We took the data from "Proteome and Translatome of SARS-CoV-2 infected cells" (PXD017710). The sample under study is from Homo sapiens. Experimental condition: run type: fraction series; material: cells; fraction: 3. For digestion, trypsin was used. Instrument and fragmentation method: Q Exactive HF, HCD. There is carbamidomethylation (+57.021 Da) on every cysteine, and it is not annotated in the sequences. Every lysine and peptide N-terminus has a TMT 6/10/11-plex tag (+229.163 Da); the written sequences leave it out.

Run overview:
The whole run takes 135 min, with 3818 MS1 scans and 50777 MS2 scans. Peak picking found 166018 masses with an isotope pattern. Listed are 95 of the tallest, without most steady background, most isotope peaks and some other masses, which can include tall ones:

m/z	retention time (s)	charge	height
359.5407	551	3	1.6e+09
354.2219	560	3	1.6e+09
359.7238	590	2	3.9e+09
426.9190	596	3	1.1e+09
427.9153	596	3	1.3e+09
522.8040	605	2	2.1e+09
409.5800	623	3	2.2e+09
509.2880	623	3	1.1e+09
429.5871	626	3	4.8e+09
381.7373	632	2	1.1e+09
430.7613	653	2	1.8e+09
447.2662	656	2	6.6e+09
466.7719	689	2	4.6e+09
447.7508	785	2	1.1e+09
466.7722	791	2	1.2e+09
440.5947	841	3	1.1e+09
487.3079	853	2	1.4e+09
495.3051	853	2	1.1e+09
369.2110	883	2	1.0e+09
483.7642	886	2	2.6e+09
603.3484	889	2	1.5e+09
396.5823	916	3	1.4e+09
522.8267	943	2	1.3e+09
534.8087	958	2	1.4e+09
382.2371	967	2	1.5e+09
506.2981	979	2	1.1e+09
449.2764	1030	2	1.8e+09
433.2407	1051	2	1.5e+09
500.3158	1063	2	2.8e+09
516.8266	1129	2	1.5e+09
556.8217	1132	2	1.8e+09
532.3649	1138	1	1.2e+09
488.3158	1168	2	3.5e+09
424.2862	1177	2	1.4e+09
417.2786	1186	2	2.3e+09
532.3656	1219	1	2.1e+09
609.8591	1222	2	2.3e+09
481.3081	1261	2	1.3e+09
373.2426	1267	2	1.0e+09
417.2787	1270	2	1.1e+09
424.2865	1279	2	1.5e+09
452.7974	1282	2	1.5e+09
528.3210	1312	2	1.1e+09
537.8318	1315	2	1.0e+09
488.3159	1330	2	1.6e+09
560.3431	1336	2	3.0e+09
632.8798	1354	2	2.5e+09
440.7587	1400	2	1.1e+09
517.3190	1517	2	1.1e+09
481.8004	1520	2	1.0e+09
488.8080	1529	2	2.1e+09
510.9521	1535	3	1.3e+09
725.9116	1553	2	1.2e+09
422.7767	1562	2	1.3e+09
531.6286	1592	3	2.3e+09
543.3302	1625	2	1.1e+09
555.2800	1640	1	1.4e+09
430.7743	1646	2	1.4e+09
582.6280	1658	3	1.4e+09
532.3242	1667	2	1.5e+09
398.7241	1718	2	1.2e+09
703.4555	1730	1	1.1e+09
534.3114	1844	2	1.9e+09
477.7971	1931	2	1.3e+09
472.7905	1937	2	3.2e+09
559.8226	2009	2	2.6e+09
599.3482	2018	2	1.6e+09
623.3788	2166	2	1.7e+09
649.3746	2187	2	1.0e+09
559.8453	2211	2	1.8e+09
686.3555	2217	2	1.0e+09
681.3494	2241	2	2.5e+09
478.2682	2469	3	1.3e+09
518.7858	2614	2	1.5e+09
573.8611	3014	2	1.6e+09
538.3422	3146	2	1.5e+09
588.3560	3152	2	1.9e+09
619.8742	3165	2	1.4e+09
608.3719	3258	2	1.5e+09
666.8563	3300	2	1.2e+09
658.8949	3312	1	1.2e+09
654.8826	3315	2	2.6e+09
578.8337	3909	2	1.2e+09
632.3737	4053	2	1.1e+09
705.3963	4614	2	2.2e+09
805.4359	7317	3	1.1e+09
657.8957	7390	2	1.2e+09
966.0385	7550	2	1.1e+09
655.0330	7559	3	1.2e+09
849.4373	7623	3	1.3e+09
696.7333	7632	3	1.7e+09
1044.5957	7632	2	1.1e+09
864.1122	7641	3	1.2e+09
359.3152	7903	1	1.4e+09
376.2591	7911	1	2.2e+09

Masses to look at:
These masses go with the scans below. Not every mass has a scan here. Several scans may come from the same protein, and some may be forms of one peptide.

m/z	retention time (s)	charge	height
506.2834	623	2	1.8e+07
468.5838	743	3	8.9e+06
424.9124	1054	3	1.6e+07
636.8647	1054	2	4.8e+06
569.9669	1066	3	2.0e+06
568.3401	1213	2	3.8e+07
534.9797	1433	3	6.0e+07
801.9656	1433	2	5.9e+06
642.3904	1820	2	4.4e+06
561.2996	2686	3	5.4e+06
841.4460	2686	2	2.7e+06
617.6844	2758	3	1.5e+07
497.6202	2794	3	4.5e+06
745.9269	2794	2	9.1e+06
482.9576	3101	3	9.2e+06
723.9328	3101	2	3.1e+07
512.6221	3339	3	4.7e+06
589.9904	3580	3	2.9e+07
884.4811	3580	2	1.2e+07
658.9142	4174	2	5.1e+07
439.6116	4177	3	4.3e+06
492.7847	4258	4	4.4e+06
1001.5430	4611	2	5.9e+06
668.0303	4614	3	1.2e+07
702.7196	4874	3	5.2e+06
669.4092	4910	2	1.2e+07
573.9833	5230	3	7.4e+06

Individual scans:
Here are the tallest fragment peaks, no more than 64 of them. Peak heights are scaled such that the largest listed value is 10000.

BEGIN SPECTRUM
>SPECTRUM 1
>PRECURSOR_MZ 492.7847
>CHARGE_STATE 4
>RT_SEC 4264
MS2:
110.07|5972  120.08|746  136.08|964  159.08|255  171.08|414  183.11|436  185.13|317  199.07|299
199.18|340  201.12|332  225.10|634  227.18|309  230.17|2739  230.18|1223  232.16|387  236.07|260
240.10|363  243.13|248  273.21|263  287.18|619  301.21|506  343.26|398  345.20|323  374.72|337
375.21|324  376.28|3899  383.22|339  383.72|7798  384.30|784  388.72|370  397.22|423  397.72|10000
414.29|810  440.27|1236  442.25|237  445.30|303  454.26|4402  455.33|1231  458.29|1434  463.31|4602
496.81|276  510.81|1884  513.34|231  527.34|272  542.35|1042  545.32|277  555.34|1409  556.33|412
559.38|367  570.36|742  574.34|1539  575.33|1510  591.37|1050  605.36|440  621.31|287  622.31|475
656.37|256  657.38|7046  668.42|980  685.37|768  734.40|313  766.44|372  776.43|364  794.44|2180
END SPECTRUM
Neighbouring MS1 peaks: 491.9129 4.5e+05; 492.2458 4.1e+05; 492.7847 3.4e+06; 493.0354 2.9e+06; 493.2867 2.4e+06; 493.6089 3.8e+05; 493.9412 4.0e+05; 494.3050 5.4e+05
Peak assignments: 110.07 [immonium H], 199.18 [int LL-CO], 227.18 [int LL], 230.17 [intact tag], 232.16 [y2^2], 243.13 [int LE], 273.21 [a1], 287.18 [y3-H2O^2], 301.21 [b1], 376.28 [y1], 388.72 [b5-H2O^2], 397.72 [b5^2], 414.29 [b2], 445.30 [y2-H2O], 454.26 [b6^2], 463.31 [y2], 510.81 [b7^2], 542.35 [b3], 574.34 [y3-NH3], 575.33 [b8^2], 591.37 [y3], 656.37 [y9^2], 657.38 [b4], 766.44 [a5], 776.43 [b5-H2O], 794.44 [b5]
Proposed sequence: AIQDHLLEVEQSK
Certainty: 0.99
From: Nucleoprotein TPR (TPR, P12270)

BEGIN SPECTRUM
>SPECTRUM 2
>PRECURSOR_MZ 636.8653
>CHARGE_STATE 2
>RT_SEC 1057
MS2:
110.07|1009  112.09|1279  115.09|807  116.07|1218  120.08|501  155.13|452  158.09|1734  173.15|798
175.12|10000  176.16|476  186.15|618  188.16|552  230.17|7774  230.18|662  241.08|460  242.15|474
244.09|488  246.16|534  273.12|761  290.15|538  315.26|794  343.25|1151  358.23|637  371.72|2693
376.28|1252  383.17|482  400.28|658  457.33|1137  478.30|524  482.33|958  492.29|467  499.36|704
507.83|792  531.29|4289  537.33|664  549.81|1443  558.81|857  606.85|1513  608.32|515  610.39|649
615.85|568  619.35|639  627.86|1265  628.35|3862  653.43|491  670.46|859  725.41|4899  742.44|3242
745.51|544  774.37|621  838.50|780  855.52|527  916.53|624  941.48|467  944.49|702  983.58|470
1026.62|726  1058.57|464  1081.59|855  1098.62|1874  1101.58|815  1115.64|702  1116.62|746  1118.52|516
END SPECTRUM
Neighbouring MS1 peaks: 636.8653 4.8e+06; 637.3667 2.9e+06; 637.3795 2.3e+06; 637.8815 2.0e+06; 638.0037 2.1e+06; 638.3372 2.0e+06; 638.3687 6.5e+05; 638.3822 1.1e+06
Peak assignments: 112.09 [immonium R-NH3], 158.09 [y1-NH3], 175.12 [y1], 230.17 [intact tag], 242.15 [int LQ], 244.09 [int QD], 273.12 [y2-NH3], 290.15 [y2], 315.26 [a1], 343.25 [b1], 371.72 [b4^2], 482.33 [b2-NH3], 492.29 [b6^2], 499.36 [b2], 531.29 [y4], 549.81 [b7^2], 610.39 [b3-NH3], 627.86 [precursor-H2O^2], 628.35 [precursor-NH3^2], 725.41 [b4-NH3], 742.44 [b4], 774.37 [y6], 838.50 [b5-NH3], 855.52 [b5], 983.58 [b6], 1081.59 [b7-NH3], 1098.62 [b7]
Proposed sequence: LRQDLQDR
Certainty: 0.99
From: Nucleoprotein TPR (TPR, P12270)

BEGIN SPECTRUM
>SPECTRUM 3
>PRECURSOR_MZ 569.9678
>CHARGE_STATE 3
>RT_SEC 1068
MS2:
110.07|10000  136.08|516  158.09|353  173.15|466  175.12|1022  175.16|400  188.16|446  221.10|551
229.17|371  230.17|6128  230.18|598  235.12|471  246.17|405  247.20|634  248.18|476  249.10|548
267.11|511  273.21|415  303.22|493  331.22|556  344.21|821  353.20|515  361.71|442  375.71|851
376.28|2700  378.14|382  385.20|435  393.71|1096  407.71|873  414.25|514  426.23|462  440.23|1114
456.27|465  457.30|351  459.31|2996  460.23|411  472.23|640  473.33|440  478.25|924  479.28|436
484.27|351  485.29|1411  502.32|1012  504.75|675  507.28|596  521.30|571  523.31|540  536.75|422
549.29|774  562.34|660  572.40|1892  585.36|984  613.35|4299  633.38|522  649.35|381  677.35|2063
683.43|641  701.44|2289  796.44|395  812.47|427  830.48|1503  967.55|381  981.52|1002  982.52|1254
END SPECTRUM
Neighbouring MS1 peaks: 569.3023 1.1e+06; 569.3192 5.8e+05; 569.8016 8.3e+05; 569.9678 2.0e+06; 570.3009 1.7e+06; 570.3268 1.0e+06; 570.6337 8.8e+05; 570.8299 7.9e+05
Peak assignments: 110.07 [immonium H], 230.17 [intact tag], 303.22 [a1], 331.22 [b1], 376.28 [y1], 407.71 [b5^2], 414.25 [b2-CH4SO], 459.31 [y2-CH4SO], 472.23 [b6^2], 478.25 [b2], 485.29 [b3-CH4SO], 521.30 [a3], 523.31 [y2], 536.75 [b7^2], 549.29 [b3], 572.40 [y3-CH4SO], 613.35 [b4-CH4SO], 649.35 [a4], 677.35 [b4], 701.44 [y4-CH4SO], 830.48 [y5-CH4SO], 967.55 [y6-CH4SO]
Proposed sequence: TM[+15.9949]AQHEELM[+15.9949]K
Certainty: 0.99
From: Nucleoprotein TPR (TPR, P12270)

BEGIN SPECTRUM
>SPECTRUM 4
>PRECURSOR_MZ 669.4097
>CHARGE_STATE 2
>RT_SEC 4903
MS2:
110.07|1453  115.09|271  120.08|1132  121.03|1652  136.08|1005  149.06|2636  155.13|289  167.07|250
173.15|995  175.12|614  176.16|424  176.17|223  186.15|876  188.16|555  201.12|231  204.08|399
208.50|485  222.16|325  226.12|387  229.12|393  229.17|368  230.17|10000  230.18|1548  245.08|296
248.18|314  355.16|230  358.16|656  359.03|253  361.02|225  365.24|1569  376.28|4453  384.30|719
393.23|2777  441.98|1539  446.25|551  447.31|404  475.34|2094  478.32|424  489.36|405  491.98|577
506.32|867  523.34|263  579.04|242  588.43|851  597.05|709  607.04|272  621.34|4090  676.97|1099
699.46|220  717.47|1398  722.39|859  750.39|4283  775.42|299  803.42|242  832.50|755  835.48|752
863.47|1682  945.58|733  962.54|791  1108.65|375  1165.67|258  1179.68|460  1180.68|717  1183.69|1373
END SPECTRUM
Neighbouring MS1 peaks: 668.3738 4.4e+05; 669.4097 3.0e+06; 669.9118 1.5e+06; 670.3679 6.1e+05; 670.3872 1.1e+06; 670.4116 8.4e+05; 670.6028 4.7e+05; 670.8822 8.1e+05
Peak assignments: 136.08 [immonium Y], 201.12 [int LD-CO], 229.12 [int LD], 230.17 [intact tag], 245.08 [int DE], 358.16 [int LDE], 365.24 [a1], 376.28 [y1], 393.23 [b1], 475.34 [y2], 478.32 [a2], 506.32 [b2], 588.43 [y3], 621.34 [b3], 699.46 [y4-H2O], 717.47 [y4], 722.39 [a4], 750.39 [b4], 832.50 [y5], 835.48 [a5], 863.47 [b5], 945.58 [y6], 962.54 [b6]
Proposed sequence: YLDEIVK
Certainty: 0.99
From: Nucleoprotein TPR (TPR, P12270)

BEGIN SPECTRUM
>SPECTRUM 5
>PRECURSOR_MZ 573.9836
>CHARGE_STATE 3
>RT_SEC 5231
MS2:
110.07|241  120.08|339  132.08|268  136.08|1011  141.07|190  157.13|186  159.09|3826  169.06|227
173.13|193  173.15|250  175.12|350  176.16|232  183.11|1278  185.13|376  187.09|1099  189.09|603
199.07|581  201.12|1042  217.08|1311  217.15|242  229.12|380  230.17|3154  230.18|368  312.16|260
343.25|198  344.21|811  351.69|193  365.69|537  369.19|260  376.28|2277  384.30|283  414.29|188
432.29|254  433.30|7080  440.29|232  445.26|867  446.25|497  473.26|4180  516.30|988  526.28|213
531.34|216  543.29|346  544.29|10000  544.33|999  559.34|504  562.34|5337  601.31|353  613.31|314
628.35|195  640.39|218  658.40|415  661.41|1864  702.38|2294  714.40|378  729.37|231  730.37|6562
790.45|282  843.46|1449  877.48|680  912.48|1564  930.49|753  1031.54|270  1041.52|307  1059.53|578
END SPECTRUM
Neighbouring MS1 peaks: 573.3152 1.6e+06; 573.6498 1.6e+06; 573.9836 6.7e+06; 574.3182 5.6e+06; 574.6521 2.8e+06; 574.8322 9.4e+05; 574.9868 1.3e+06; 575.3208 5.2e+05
Peak assignments: 159.09 [immonium W], 173.13 [int LS-CO], 183.11 [int LS-H2O], 189.09 [int SE-CO], 199.07 [int SE-H2O], 201.12 [int LS], 217.08 [int SE], 217.15 [y2^2], 229.12 [int EV], 230.17 [intact tag], 344.21 [b1], 376.28 [y1], 433.30 [y2], 445.26 [a2], 473.26 [b2], 516.30 [a3], 526.28 [b3-H2O], 544.29 [b3], 544.33 [y3-H2O], 562.34 [y3], 661.41 [y4], 702.38 [a4], 730.37 [b4], 790.45 [y5], 843.46 [b5], 877.48 [y6], 912.48 [b6-H2O], 930.49 [b6], 1031.54 [a7], 1041.52 [b7-H2O], 1059.53 [b7]
Proposed sequence: NEAWLSEVEGK
Certainty: 0.99
From: Formin-binding protein 1-like (FNBP1L, Q5T0N5)

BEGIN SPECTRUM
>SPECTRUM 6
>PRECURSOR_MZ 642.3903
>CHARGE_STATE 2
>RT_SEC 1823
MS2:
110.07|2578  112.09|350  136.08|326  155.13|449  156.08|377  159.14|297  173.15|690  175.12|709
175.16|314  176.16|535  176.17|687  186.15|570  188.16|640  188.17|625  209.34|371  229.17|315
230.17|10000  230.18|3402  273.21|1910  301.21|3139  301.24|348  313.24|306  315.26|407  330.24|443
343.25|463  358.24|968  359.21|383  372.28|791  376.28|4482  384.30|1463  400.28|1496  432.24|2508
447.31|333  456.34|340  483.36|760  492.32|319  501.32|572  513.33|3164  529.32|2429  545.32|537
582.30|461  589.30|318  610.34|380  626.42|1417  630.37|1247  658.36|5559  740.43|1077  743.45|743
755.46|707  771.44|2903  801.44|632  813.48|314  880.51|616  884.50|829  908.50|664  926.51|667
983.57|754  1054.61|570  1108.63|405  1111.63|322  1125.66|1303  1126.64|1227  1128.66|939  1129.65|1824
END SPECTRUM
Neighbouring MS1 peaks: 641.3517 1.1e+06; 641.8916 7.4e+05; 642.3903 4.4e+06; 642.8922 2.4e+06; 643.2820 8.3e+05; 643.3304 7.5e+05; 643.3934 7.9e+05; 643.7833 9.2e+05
Peak assignments: 110.07 [immonium H], 230.17 [intact tag], 273.21 [a1], 301.21 [b1], 372.28 [a2], 376.28 [y1], 400.28 [b2], 501.32 [a3], 513.33 [y2], 529.32 [b3], 626.42 [y3], 630.37 [a4], 658.36 [b4], 743.45 [a5], 755.46 [y4], 771.44 [b5], 880.51 [a6], 884.50 [y5], 908.50 [b6], 983.57 [y6]
Proposed sequence: AVEELHK
Certainty: 0.99
From: Nucleoprotein TPR (TPR, P12270)

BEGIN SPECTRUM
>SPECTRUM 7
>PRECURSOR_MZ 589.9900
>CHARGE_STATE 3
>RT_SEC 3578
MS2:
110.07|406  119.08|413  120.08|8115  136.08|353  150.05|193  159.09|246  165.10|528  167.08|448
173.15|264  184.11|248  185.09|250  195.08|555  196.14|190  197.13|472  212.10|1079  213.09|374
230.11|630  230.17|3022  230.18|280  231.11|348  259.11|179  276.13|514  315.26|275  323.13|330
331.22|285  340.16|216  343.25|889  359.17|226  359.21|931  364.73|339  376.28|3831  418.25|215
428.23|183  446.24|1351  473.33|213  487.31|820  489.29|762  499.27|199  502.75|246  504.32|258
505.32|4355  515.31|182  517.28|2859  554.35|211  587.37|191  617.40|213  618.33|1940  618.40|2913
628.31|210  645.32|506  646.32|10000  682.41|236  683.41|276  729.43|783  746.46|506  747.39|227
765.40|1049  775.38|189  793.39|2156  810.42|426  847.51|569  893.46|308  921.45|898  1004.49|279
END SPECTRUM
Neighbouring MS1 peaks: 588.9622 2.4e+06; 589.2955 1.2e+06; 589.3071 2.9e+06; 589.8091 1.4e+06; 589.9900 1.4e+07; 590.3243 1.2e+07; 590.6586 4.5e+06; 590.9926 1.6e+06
Peak assignments: 120.08 [immonium F], 212.10 [int QT-H2O], 230.11 [int QT], 230.17 [intact tag], 276.13 [int FQ], 331.22 [a1], 359.21 [b1], 364.73 [y4-H2O^2], 376.28 [y1], 418.25 [a2], 428.23 [b2-H2O], 446.24 [b2], 487.31 [y2-H2O], 489.29 [a3], 499.27 [b3-H2O], 505.32 [y2], 517.28 [b3], 618.33 [a4], 618.40 [y3], 628.31 [b4-H2O], 646.32 [b4], 729.43 [y4-NH3], 746.46 [y4], 765.40 [a5], 775.38 [b5-H2O], 793.39 [b5], 847.51 [y5], 893.46 [a6], 921.45 [b6], 1004.49 [b7-H2O]
Proposed sequence: ESAEFQTQLEK
Certainty: 0.99
From: Nucleoprotein TPR (TPR, P12270)

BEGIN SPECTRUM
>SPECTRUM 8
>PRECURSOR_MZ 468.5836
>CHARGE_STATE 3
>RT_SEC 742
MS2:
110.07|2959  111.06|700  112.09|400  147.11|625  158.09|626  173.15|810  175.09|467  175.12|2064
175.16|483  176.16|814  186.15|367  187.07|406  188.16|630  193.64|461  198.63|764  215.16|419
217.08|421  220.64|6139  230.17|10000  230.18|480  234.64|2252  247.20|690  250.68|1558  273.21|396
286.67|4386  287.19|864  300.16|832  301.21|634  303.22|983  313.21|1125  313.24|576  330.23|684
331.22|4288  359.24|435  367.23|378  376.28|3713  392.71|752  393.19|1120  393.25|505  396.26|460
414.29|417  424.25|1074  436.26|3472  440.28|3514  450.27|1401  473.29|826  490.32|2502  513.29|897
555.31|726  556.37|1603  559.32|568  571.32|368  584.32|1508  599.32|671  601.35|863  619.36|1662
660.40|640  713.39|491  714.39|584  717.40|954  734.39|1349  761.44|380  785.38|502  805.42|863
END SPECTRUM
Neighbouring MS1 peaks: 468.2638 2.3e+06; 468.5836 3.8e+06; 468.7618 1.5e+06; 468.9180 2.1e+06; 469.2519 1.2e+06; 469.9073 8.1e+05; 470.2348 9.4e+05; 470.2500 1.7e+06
Peak assignments: 110.07 [immonium H], 230.17 [intact tag], 234.64 [b2^2], 300.16 [b3^2], 303.22 [a1], 331.22 [b1], 376.28 [y1], 393.19 [b5^2], 440.28 [a2], 450.27 [b2-H2O], 473.29 [y2-NH3], 490.32 [y2], 571.32 [a3], 599.32 [b3], 601.35 [y3-H2O], 619.36 [y3], 734.39 [y4], 785.38 [b5], 805.42 [y5]
Proposed sequence: THMADENK
Certainty: 0.99
From: Formin-binding protein 1-like (FNBP1L, Q5T0N5)

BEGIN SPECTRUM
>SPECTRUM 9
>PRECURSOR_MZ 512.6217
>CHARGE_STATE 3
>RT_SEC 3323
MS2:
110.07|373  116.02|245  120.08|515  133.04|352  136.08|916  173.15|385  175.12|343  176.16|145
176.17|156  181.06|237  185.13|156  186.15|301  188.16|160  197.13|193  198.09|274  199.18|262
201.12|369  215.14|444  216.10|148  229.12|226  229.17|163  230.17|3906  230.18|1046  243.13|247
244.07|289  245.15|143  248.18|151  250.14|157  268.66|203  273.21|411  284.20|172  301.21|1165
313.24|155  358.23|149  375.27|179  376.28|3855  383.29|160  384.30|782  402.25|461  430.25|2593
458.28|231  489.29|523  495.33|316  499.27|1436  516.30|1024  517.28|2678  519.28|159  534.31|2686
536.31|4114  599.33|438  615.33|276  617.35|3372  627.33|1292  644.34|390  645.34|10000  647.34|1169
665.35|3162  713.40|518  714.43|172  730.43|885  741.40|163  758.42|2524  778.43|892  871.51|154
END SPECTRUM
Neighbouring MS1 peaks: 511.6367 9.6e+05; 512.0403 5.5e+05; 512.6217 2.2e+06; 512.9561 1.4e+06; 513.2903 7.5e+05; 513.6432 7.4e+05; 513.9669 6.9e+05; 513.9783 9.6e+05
Peak assignments: 133.04 [immonium C(cam)], 198.09 [int SQ-H2O], 215.14 [int LE-CO], 216.10 [int SQ], 230.17 [intact tag], 243.13 [int LE], 268.66 [y2^2], 273.21 [a1], 301.21 [b1], 376.28 [y1], 402.25 [a2], 430.25 [b2], 489.29 [a3], 499.27 [b3-H2O], 517.28 [b3], 519.28 [y2-NH3], 536.31 [y2], 617.35 [a4], 627.33 [b4-H2O], 645.34 [b4], 647.34 [y3-H2O], 665.35 [y3], 730.43 [a5], 741.40 [b5-NH3], 758.42 [b5], 778.43 [y4], 871.51 [b6]
Proposed sequence: AESQLLECK
Certainty: 0.99
From: Nucleoprotein TPR (TPR, P12270)

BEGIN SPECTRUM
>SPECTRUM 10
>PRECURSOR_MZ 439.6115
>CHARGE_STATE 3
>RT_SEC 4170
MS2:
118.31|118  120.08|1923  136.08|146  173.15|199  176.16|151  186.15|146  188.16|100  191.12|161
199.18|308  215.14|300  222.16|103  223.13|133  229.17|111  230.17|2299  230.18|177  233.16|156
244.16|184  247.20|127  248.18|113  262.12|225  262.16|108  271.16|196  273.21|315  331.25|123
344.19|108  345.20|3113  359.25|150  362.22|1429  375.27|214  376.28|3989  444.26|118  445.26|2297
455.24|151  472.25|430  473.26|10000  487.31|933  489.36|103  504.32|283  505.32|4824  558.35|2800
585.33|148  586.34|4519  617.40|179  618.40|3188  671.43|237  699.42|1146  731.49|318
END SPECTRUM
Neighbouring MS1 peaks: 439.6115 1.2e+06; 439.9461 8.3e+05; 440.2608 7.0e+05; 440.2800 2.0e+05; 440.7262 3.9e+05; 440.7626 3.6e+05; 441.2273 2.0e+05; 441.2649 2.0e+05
Peak assignments: 230.17 [intact tag], 244.16 [y2-H2O^2], 345.20 [b1], 359.25 [y1-NH3], 376.28 [y1], 445.26 [a2], 455.24 [b2-H2O], 473.26 [b2], 487.31 [y2-H2O], 505.32 [y2], 558.35 [a3], 586.34 [b3], 618.40 [y3], 671.43 [a4], 699.42 [b4], 731.49 [y4]
Proposed sequence: DQILLEK
Certainty: 0.50
Runners-up: DQLLLEK - 0.50
The I/L forms fit the peaks equally well.
From: Nucleoprotein TPR (TPR, P12270) (or a close relative)

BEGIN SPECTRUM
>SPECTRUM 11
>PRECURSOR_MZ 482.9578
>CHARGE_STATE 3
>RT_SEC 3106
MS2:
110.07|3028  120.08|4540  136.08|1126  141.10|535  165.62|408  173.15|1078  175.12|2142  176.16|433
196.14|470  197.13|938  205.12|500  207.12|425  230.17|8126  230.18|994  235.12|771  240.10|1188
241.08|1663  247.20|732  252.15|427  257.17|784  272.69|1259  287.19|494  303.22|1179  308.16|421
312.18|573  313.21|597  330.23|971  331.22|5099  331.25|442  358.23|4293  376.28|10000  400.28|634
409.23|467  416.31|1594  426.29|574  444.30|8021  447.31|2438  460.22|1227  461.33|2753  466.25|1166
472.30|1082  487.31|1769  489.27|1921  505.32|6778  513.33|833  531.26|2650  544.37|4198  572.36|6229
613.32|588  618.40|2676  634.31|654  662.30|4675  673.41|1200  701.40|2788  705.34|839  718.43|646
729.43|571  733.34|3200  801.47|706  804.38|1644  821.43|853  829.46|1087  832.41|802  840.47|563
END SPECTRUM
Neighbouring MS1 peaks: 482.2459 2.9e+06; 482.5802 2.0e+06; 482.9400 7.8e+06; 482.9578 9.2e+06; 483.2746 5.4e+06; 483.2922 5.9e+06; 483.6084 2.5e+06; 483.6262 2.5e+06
Peak assignments: 230.17 [intact tag], 303.22 [a1], 331.22 [b1], 376.28 [y1], 416.31 [a2], 426.29 [b2-H2O], 444.30 [b2], 487.31 [y2-H2O], 505.32 [y2], 544.37 [a3], 572.36 [b3], 618.40 [y3], 673.41 [a4], 701.40 [b4], 729.43 [y4-NH3], 801.47 [a5], 829.46 [b5]
Proposed sequence: TLQEQLEK
Certainty: 0.99
From: Pinin (PNN, Q9H307)
Looks chimeric with: QMLDDFGPHR (3+), giving 175.12 [y1], 312.18 [y2], 409.23 [y3], 466.25 [y4], 489.27 [b2], 613.32 [y5], 832.41 [b5]

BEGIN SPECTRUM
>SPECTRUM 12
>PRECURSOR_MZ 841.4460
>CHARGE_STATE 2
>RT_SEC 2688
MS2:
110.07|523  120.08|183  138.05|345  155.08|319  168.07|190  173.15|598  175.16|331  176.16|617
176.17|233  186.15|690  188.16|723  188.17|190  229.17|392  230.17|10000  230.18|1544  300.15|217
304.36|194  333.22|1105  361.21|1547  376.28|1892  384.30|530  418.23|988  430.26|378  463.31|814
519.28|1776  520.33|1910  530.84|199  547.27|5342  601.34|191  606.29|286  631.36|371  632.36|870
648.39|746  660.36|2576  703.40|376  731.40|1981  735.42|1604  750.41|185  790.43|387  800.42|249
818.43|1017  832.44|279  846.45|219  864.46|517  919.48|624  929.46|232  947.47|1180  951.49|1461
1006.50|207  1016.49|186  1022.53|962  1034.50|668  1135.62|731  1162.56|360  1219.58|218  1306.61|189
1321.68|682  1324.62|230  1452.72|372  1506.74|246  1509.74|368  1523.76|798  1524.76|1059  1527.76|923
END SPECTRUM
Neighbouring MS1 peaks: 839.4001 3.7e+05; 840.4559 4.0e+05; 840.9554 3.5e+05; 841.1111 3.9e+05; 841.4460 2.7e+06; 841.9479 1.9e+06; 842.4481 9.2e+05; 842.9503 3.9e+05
Peak assignments: 230.17 [intact tag], 300.15 [int GEL], 333.22 [a1], 361.21 [b1], 376.28 [y1], 418.23 [b2], 463.31 [y2], 519.28 [a3], 520.33 [y3], 547.27 [b3], 631.36 [y4-NH3], 632.36 [a4], 648.39 [y4], 660.36 [b4], 703.40 [a5], 731.40 [b5], 735.42 [y5], 790.43 [a6], 800.42 [b6-H2O], 818.43 [b6], 832.44 [precursor-H2O^2], 846.45 [y6-H2O], 864.46 [y6], 919.48 [a7], 929.46 [b7-H2O], 947.47 [b7], 951.49 [y7], 1006.50 [a8], 1016.49 [b8-H2O], 1022.53 [y8], 1034.50 [b8], 1135.62 [y9], 1162.56 [b9], 1219.58 [b10], 1306.61 [b11], 1321.68 [y11]
Proposed sequence: MGELASESQGSK
Certainty: 0.99
From: BAR/IMD domain-containing adapter protein 2 (BAIAP2, Q9UQB8)

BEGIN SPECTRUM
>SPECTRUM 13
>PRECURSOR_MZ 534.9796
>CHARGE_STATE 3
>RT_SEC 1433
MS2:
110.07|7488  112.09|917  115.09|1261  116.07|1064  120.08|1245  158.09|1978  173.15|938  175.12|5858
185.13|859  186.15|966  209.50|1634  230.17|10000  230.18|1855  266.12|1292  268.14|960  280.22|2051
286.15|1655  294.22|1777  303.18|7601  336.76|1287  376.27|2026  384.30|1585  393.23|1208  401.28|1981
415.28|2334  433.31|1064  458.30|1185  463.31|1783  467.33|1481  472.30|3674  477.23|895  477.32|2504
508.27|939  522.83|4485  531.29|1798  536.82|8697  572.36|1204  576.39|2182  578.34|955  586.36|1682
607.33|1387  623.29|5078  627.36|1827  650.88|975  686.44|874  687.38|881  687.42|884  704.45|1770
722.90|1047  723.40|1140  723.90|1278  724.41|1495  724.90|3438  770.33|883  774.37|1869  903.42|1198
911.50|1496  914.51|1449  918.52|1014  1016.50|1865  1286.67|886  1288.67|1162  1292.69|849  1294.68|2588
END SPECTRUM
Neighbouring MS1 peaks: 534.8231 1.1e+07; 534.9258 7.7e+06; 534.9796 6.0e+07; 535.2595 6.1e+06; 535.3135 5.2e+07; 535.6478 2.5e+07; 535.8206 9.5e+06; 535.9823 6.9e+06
Peak assignments: 112.09 [immonium R-NH3], 158.09 [y1-NH3], 175.12 [y1], 230.17 [intact tag], 286.15 [y2-NH3], 294.22 [b1^2], 303.18 [y2], 415.28 [b3^2], 472.30 [b4^2], 531.29 [y4], 536.82 [b5^2], 586.36 [b6^2], 650.88 [b7^2], 774.37 [y6], 903.42 [y7], 1016.50 [y8]
Proposed sequence: KLENEVEQR
Certainty: 0.99
From: Nucleoprotein TPR (TPR, P12270)

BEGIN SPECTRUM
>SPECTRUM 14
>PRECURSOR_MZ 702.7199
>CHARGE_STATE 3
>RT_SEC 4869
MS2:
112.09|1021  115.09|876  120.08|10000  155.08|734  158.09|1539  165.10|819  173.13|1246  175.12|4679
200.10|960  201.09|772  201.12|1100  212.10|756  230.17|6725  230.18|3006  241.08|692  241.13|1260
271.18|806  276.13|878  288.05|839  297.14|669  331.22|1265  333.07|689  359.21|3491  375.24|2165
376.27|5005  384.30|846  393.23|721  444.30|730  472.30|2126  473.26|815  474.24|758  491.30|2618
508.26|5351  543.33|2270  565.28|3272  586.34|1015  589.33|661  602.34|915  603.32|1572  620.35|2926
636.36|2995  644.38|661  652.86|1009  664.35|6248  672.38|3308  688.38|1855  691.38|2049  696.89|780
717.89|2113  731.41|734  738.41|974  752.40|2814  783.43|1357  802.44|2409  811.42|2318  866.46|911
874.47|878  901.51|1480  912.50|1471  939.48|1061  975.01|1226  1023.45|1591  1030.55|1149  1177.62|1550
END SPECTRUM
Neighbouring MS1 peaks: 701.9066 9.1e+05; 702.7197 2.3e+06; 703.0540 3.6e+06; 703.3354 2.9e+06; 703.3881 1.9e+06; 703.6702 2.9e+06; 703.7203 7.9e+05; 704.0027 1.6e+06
Peak assignments: 112.09 [immonium R-NH3], 120.08 [immonium F], 158.09 [y1-NH3], 173.13 [int SL-CO], 175.12 [y1], 200.10 [int AQ], 201.09 [int AE], 201.12 [int SL], 230.17 [intact tag], 271.18 [y2-NH3], 331.22 [a1], 359.21 [b1], 375.24 [y3], 444.30 [a2], 472.30 [b2], 543.33 [b3], 603.32 [b8^2], 644.38 [a4], 652.86 [b9^2], 672.38 [b4], 688.38 [b10^2], 717.89 [y12^2], 731.41 [y6], 752.40 [b11^2], 802.44 [y7], 866.46 [b13^2], 874.47 [y15^2], 901.51 [y8], 912.50 [b6-NH3], 1030.55 [y9], 1177.62 [y10]
Proposed sequence: EIAETRFEVAQVESLR
Certainty: 0.99
From: Nucleoprotein TPR (TPR, P12270)

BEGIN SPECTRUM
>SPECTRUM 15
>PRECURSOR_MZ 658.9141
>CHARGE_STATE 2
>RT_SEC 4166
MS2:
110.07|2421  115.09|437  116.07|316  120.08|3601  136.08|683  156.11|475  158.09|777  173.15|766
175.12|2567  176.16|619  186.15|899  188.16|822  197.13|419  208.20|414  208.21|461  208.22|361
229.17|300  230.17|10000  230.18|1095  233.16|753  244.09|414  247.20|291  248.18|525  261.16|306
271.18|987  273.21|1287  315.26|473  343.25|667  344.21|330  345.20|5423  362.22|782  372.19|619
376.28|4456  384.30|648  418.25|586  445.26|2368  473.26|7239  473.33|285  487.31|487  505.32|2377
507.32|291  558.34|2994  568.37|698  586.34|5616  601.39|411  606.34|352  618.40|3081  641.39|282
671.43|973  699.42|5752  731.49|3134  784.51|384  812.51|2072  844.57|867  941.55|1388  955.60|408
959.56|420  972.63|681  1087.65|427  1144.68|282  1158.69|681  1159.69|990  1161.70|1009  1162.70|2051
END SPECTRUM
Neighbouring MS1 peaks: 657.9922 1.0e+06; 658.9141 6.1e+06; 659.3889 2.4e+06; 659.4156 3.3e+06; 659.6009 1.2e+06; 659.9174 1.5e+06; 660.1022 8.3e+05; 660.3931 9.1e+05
Peak assignments: 230.17 [intact tag], 345.20 [b1], 376.28 [y1], 445.26 [a2], 473.26 [b2], 487.31 [y2-H2O], 505.32 [y2], 558.34 [a3], 586.34 [b3], 618.40 [y3], 671.43 [a4], 699.42 [b4], 731.49 [y4], 784.51 [a5], 812.51 [b5], 844.57 [y5], 941.55 [b6], 955.60 [y6-NH3], 972.63 [y6]
Proposed sequence: DQILLEK
Certainty: 0.50
Runners-up: DQLLLEK - 0.50
The I/L forms fit the peaks equally well.
From: Nucleoprotein TPR (TPR, P12270) (or a close relative)

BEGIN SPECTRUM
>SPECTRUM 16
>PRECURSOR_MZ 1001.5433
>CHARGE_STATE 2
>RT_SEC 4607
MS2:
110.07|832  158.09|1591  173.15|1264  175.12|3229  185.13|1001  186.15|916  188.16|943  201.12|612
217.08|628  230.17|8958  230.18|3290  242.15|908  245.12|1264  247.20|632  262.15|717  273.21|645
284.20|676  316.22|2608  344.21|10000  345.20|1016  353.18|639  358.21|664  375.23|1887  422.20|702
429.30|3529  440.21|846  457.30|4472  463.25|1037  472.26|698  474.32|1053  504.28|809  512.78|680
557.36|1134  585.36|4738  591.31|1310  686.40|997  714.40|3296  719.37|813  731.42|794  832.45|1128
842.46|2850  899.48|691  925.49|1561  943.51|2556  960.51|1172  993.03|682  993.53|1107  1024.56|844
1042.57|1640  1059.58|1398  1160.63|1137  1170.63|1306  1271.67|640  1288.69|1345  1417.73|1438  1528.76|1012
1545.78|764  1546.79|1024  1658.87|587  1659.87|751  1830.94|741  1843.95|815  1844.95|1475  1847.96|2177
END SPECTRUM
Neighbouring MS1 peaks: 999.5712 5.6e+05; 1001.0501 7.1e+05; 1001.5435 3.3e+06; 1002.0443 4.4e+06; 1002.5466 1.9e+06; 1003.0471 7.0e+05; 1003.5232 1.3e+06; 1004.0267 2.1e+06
Peak assignments: 158.09 [y1-NH3], 175.12 [y1], 201.12 [int TV], 217.08 [int SE], 230.17 [intact tag], 242.15 [int LQ], 245.12 [y2-NH3], 262.15 [y2], 316.22 [a1], 344.21 [b1], 358.21 [y3-NH3], 375.23 [y3], 429.30 [a2], 457.30 [b2], 504.28 [y4], 557.36 [a3], 585.36 [b3], 591.31 [y5], 686.40 [a4], 714.40 [b4], 719.37 [y6], 832.45 [y7], 842.46 [b5], 925.49 [b6-H2O], 943.51 [b6], 960.51 [y8], 993.03 [precursor-NH3^2], 993.53 [precursor-NH3^2+i], 1024.56 [b7-H2O], 1042.57 [b7], 1059.58 [y9], 1160.63 [y10], 1170.63 [b8], 1271.67 [y11-NH3], 1288.69 [y11], 1417.73 [y12], 1528.76 [y13-NH3], 1545.78 [y13], 1546.79 [y13+i], 1658.87 [y14], 1659.87 [y14+i]
Proposed sequence: NLQEQTVQLQSELSR
Certainty: 0.99
From: Nucleoprotein TPR (TPR, P12270)

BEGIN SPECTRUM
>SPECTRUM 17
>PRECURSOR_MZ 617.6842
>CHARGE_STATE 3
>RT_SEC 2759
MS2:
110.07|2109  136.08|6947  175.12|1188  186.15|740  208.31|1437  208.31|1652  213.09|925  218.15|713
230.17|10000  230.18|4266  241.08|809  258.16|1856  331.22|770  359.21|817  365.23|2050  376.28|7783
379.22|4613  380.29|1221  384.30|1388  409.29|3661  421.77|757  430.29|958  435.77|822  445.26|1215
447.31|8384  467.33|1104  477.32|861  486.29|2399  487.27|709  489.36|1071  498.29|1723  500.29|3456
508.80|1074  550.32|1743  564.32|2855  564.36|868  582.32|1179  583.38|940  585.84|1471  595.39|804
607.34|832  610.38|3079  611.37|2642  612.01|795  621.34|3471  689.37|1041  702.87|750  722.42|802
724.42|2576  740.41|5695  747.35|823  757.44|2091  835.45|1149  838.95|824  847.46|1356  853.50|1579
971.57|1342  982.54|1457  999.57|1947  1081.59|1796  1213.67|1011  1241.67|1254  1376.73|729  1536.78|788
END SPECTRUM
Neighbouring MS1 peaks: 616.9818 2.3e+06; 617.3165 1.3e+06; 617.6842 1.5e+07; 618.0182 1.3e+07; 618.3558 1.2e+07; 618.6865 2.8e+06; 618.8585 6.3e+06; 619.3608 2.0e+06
Peak assignments: 136.08 [immonium Y], 230.17 [intact tag], 258.16 [b2^2], 331.22 [a1], 359.21 [b1], 376.28 [y1], 379.22 [b4^2], 430.29 [y2-NH3], 435.77 [b5^2], 447.31 [y2], 498.29 [b2-NH3], 500.29 [b6^2], 564.32 [b7^2], 610.38 [y3], 611.37 [b3-NH3], 612.01 [precursor-NH3^3], 621.34 [b8^2], 702.87 [b9^2], 724.42 [y4], 740.41 [b4-NH3], 757.44 [b4], 835.45 [y5-NH3], 853.50 [b5-NH3], 971.57 [a6], 982.54 [b6-NH3], 999.57 [b6], 1213.67 [a8], 1241.67 [b8]
Proposed sequence: ERIEIEQNYAK
Certainty: 0.99
From: Formin-binding protein 1-like (FNBP1L, Q5T0N5)

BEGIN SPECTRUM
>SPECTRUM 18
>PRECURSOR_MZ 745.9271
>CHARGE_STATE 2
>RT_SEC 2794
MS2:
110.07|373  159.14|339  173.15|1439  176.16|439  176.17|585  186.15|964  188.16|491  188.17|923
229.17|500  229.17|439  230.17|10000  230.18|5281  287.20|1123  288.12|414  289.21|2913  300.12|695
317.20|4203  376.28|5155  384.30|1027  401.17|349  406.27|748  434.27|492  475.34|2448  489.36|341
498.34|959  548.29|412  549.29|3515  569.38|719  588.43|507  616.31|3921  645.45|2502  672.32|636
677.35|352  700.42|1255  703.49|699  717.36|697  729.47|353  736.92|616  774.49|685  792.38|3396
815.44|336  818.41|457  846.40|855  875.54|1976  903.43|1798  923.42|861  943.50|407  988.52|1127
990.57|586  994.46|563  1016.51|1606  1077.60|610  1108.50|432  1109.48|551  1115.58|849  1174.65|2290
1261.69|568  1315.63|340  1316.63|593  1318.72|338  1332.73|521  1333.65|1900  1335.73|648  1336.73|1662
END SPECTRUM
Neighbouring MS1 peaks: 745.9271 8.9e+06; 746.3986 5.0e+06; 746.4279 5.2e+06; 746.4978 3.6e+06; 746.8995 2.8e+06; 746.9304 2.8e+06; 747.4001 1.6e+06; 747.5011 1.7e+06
Peak assignments: 230.17 [intact tag], 288.12 [int TEG], 289.21 [a1], 300.12 [int PSD], 317.20 [b1], 376.28 [y1], 401.17 [int PSDT], 475.34 [y2], 588.43 [y3], 616.31 [b4], 645.45 [y4], 717.36 [b5], 736.92 [precursor-H2O^2], 774.49 [y5], 818.41 [a6], 846.40 [b6], 875.54 [y6], 903.43 [b7], 988.52 [a8], 990.57 [y7], 1016.51 [b8], 1077.60 [y8], 1115.58 [b9], 1174.65 [y9]
Proposed sequence: SPSDTEGLVK
Certainty: 0.99
From: Myelin protein zero-like protein 1 (MPZL1, O95297)

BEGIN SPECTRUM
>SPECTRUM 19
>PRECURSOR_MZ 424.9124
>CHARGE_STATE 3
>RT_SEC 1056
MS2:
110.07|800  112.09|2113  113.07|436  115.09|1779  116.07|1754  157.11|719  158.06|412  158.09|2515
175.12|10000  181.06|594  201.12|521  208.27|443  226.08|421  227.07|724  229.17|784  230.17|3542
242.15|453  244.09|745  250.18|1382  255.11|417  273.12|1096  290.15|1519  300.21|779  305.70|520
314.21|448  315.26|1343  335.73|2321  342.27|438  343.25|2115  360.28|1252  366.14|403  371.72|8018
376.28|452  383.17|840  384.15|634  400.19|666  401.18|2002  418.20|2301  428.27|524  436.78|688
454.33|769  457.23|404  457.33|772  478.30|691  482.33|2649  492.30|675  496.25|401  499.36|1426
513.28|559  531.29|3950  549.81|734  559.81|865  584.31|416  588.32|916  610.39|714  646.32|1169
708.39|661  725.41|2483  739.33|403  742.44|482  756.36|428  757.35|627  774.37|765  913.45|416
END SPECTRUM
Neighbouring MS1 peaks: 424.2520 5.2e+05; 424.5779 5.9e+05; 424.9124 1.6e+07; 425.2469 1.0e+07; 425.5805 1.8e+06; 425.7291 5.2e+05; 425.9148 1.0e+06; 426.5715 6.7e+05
The same neutral mass as scan 2, in a different charge state and at about the same time. The peaks in common include scan 2's b4, b4^2, b6^2, b7^2, y1, y2, y4 and y6.
Peak assignments: 112.09 [immonium R-NH3], 157.11 [y1-H2O], 158.09 [y1-NH3], 175.12 [y1], 230.17 [intact tag], 242.15 [int LQ], 244.09 [int QD], 250.18 [b2^2], 273.12 [y2-NH3], 290.15 [y2], 305.70 [b3-NH3^2], 314.21 [b3^2], 315.26 [a1], 343.25 [b1], 371.72 [b4^2], 400.19 [y3-H2O], 401.18 [y3-NH3], 418.20 [y3], 428.27 [b5^2], 457.23 [y7-NH3^2], 482.33 [b2-NH3], 492.30 [b6^2], 499.36 [b2], 513.28 [y4-H2O], 531.29 [y4], 549.81 [b7^2], 610.39 [b3-NH3], 646.32 [y5], 725.41 [b4-NH3], 742.44 [b4], 756.36 [y6-H2O], 757.35 [y6-NH3], 774.37 [y6], 913.45 [y7-NH3]
Proposed sequence: LRQDLQDR
Certainty: 0.99
From: Nucleoprotein TPR (TPR, P12270)

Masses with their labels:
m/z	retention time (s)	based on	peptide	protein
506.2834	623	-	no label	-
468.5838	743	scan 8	THMADENK	FNBP1L
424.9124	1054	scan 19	LRQDLQDR	TPR
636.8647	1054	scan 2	LRQDLQDR	TPR
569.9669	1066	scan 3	TM[+15.9949]AQHEELM[+15.9949]K	TPR
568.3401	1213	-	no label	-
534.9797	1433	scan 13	KLENEVEQR	TPR
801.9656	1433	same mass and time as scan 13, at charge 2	KLENEVEQR	TPR
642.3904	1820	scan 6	AVEELHK	TPR
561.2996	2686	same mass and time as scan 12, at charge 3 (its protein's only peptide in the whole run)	MGELASESQGSK	BAIAP2 (rests on one peptide)
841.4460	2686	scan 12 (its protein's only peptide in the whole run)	MGELASESQGSK	BAIAP2 (rests on one peptide)
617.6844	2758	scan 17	ERIEIEQNYAK	FNBP1L
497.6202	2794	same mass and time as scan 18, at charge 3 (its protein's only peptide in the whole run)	SPSDTEGLVK	MPZL1 (rests on one peptide)
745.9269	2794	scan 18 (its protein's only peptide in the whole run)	SPSDTEGLVK	MPZL1 (rests on one peptide)
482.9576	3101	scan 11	TLQEQLEK	PNN
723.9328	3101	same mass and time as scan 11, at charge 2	TLQEQLEK	PNN
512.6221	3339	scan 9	AESQLLECK	TPR
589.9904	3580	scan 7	ESAEFQTQLEK	TPR
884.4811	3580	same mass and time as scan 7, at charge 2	ESAEFQTQLEK	TPR
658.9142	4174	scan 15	DQILLEK (I or L uncertain)	TPR (or a close relative)
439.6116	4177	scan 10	DQILLEK (I or L uncertain)	TPR (or a close relative)
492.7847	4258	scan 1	AIQDHLLEVEQSK	TPR
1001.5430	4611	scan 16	NLQEQTVQLQSELSR	TPR
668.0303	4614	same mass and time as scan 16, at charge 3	NLQEQTVQLQSELSR	TPR
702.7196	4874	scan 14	EIAETRFEVAQVESLR	TPR
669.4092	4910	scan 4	YLDEIVK	TPR
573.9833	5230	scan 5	NEAWLSEVEGK	FNBP1L

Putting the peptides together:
- Scans 1, 2, 3, 4, 6, 7, 9, 10, 13, 14, 15, 16 and 19: 11 peptides of Nucleoprotein TPR (TPR, P12270). These scans cover residues 306-312, 323-335, 407-413, 422-428, 854-862, 996-1006, 1120-1128, 1208-1223, 1255-1264 and 1513-1535 of its 2363 residues. 1 of the peptides could also come from a close relative.
- Scans 5, 8 and 17: 3 peptides of Formin-binding protein 1-like (FNBP1L, Q5T0N5). These scans cover residues 34-44, 179-186 and 468-478 of its 605 residues.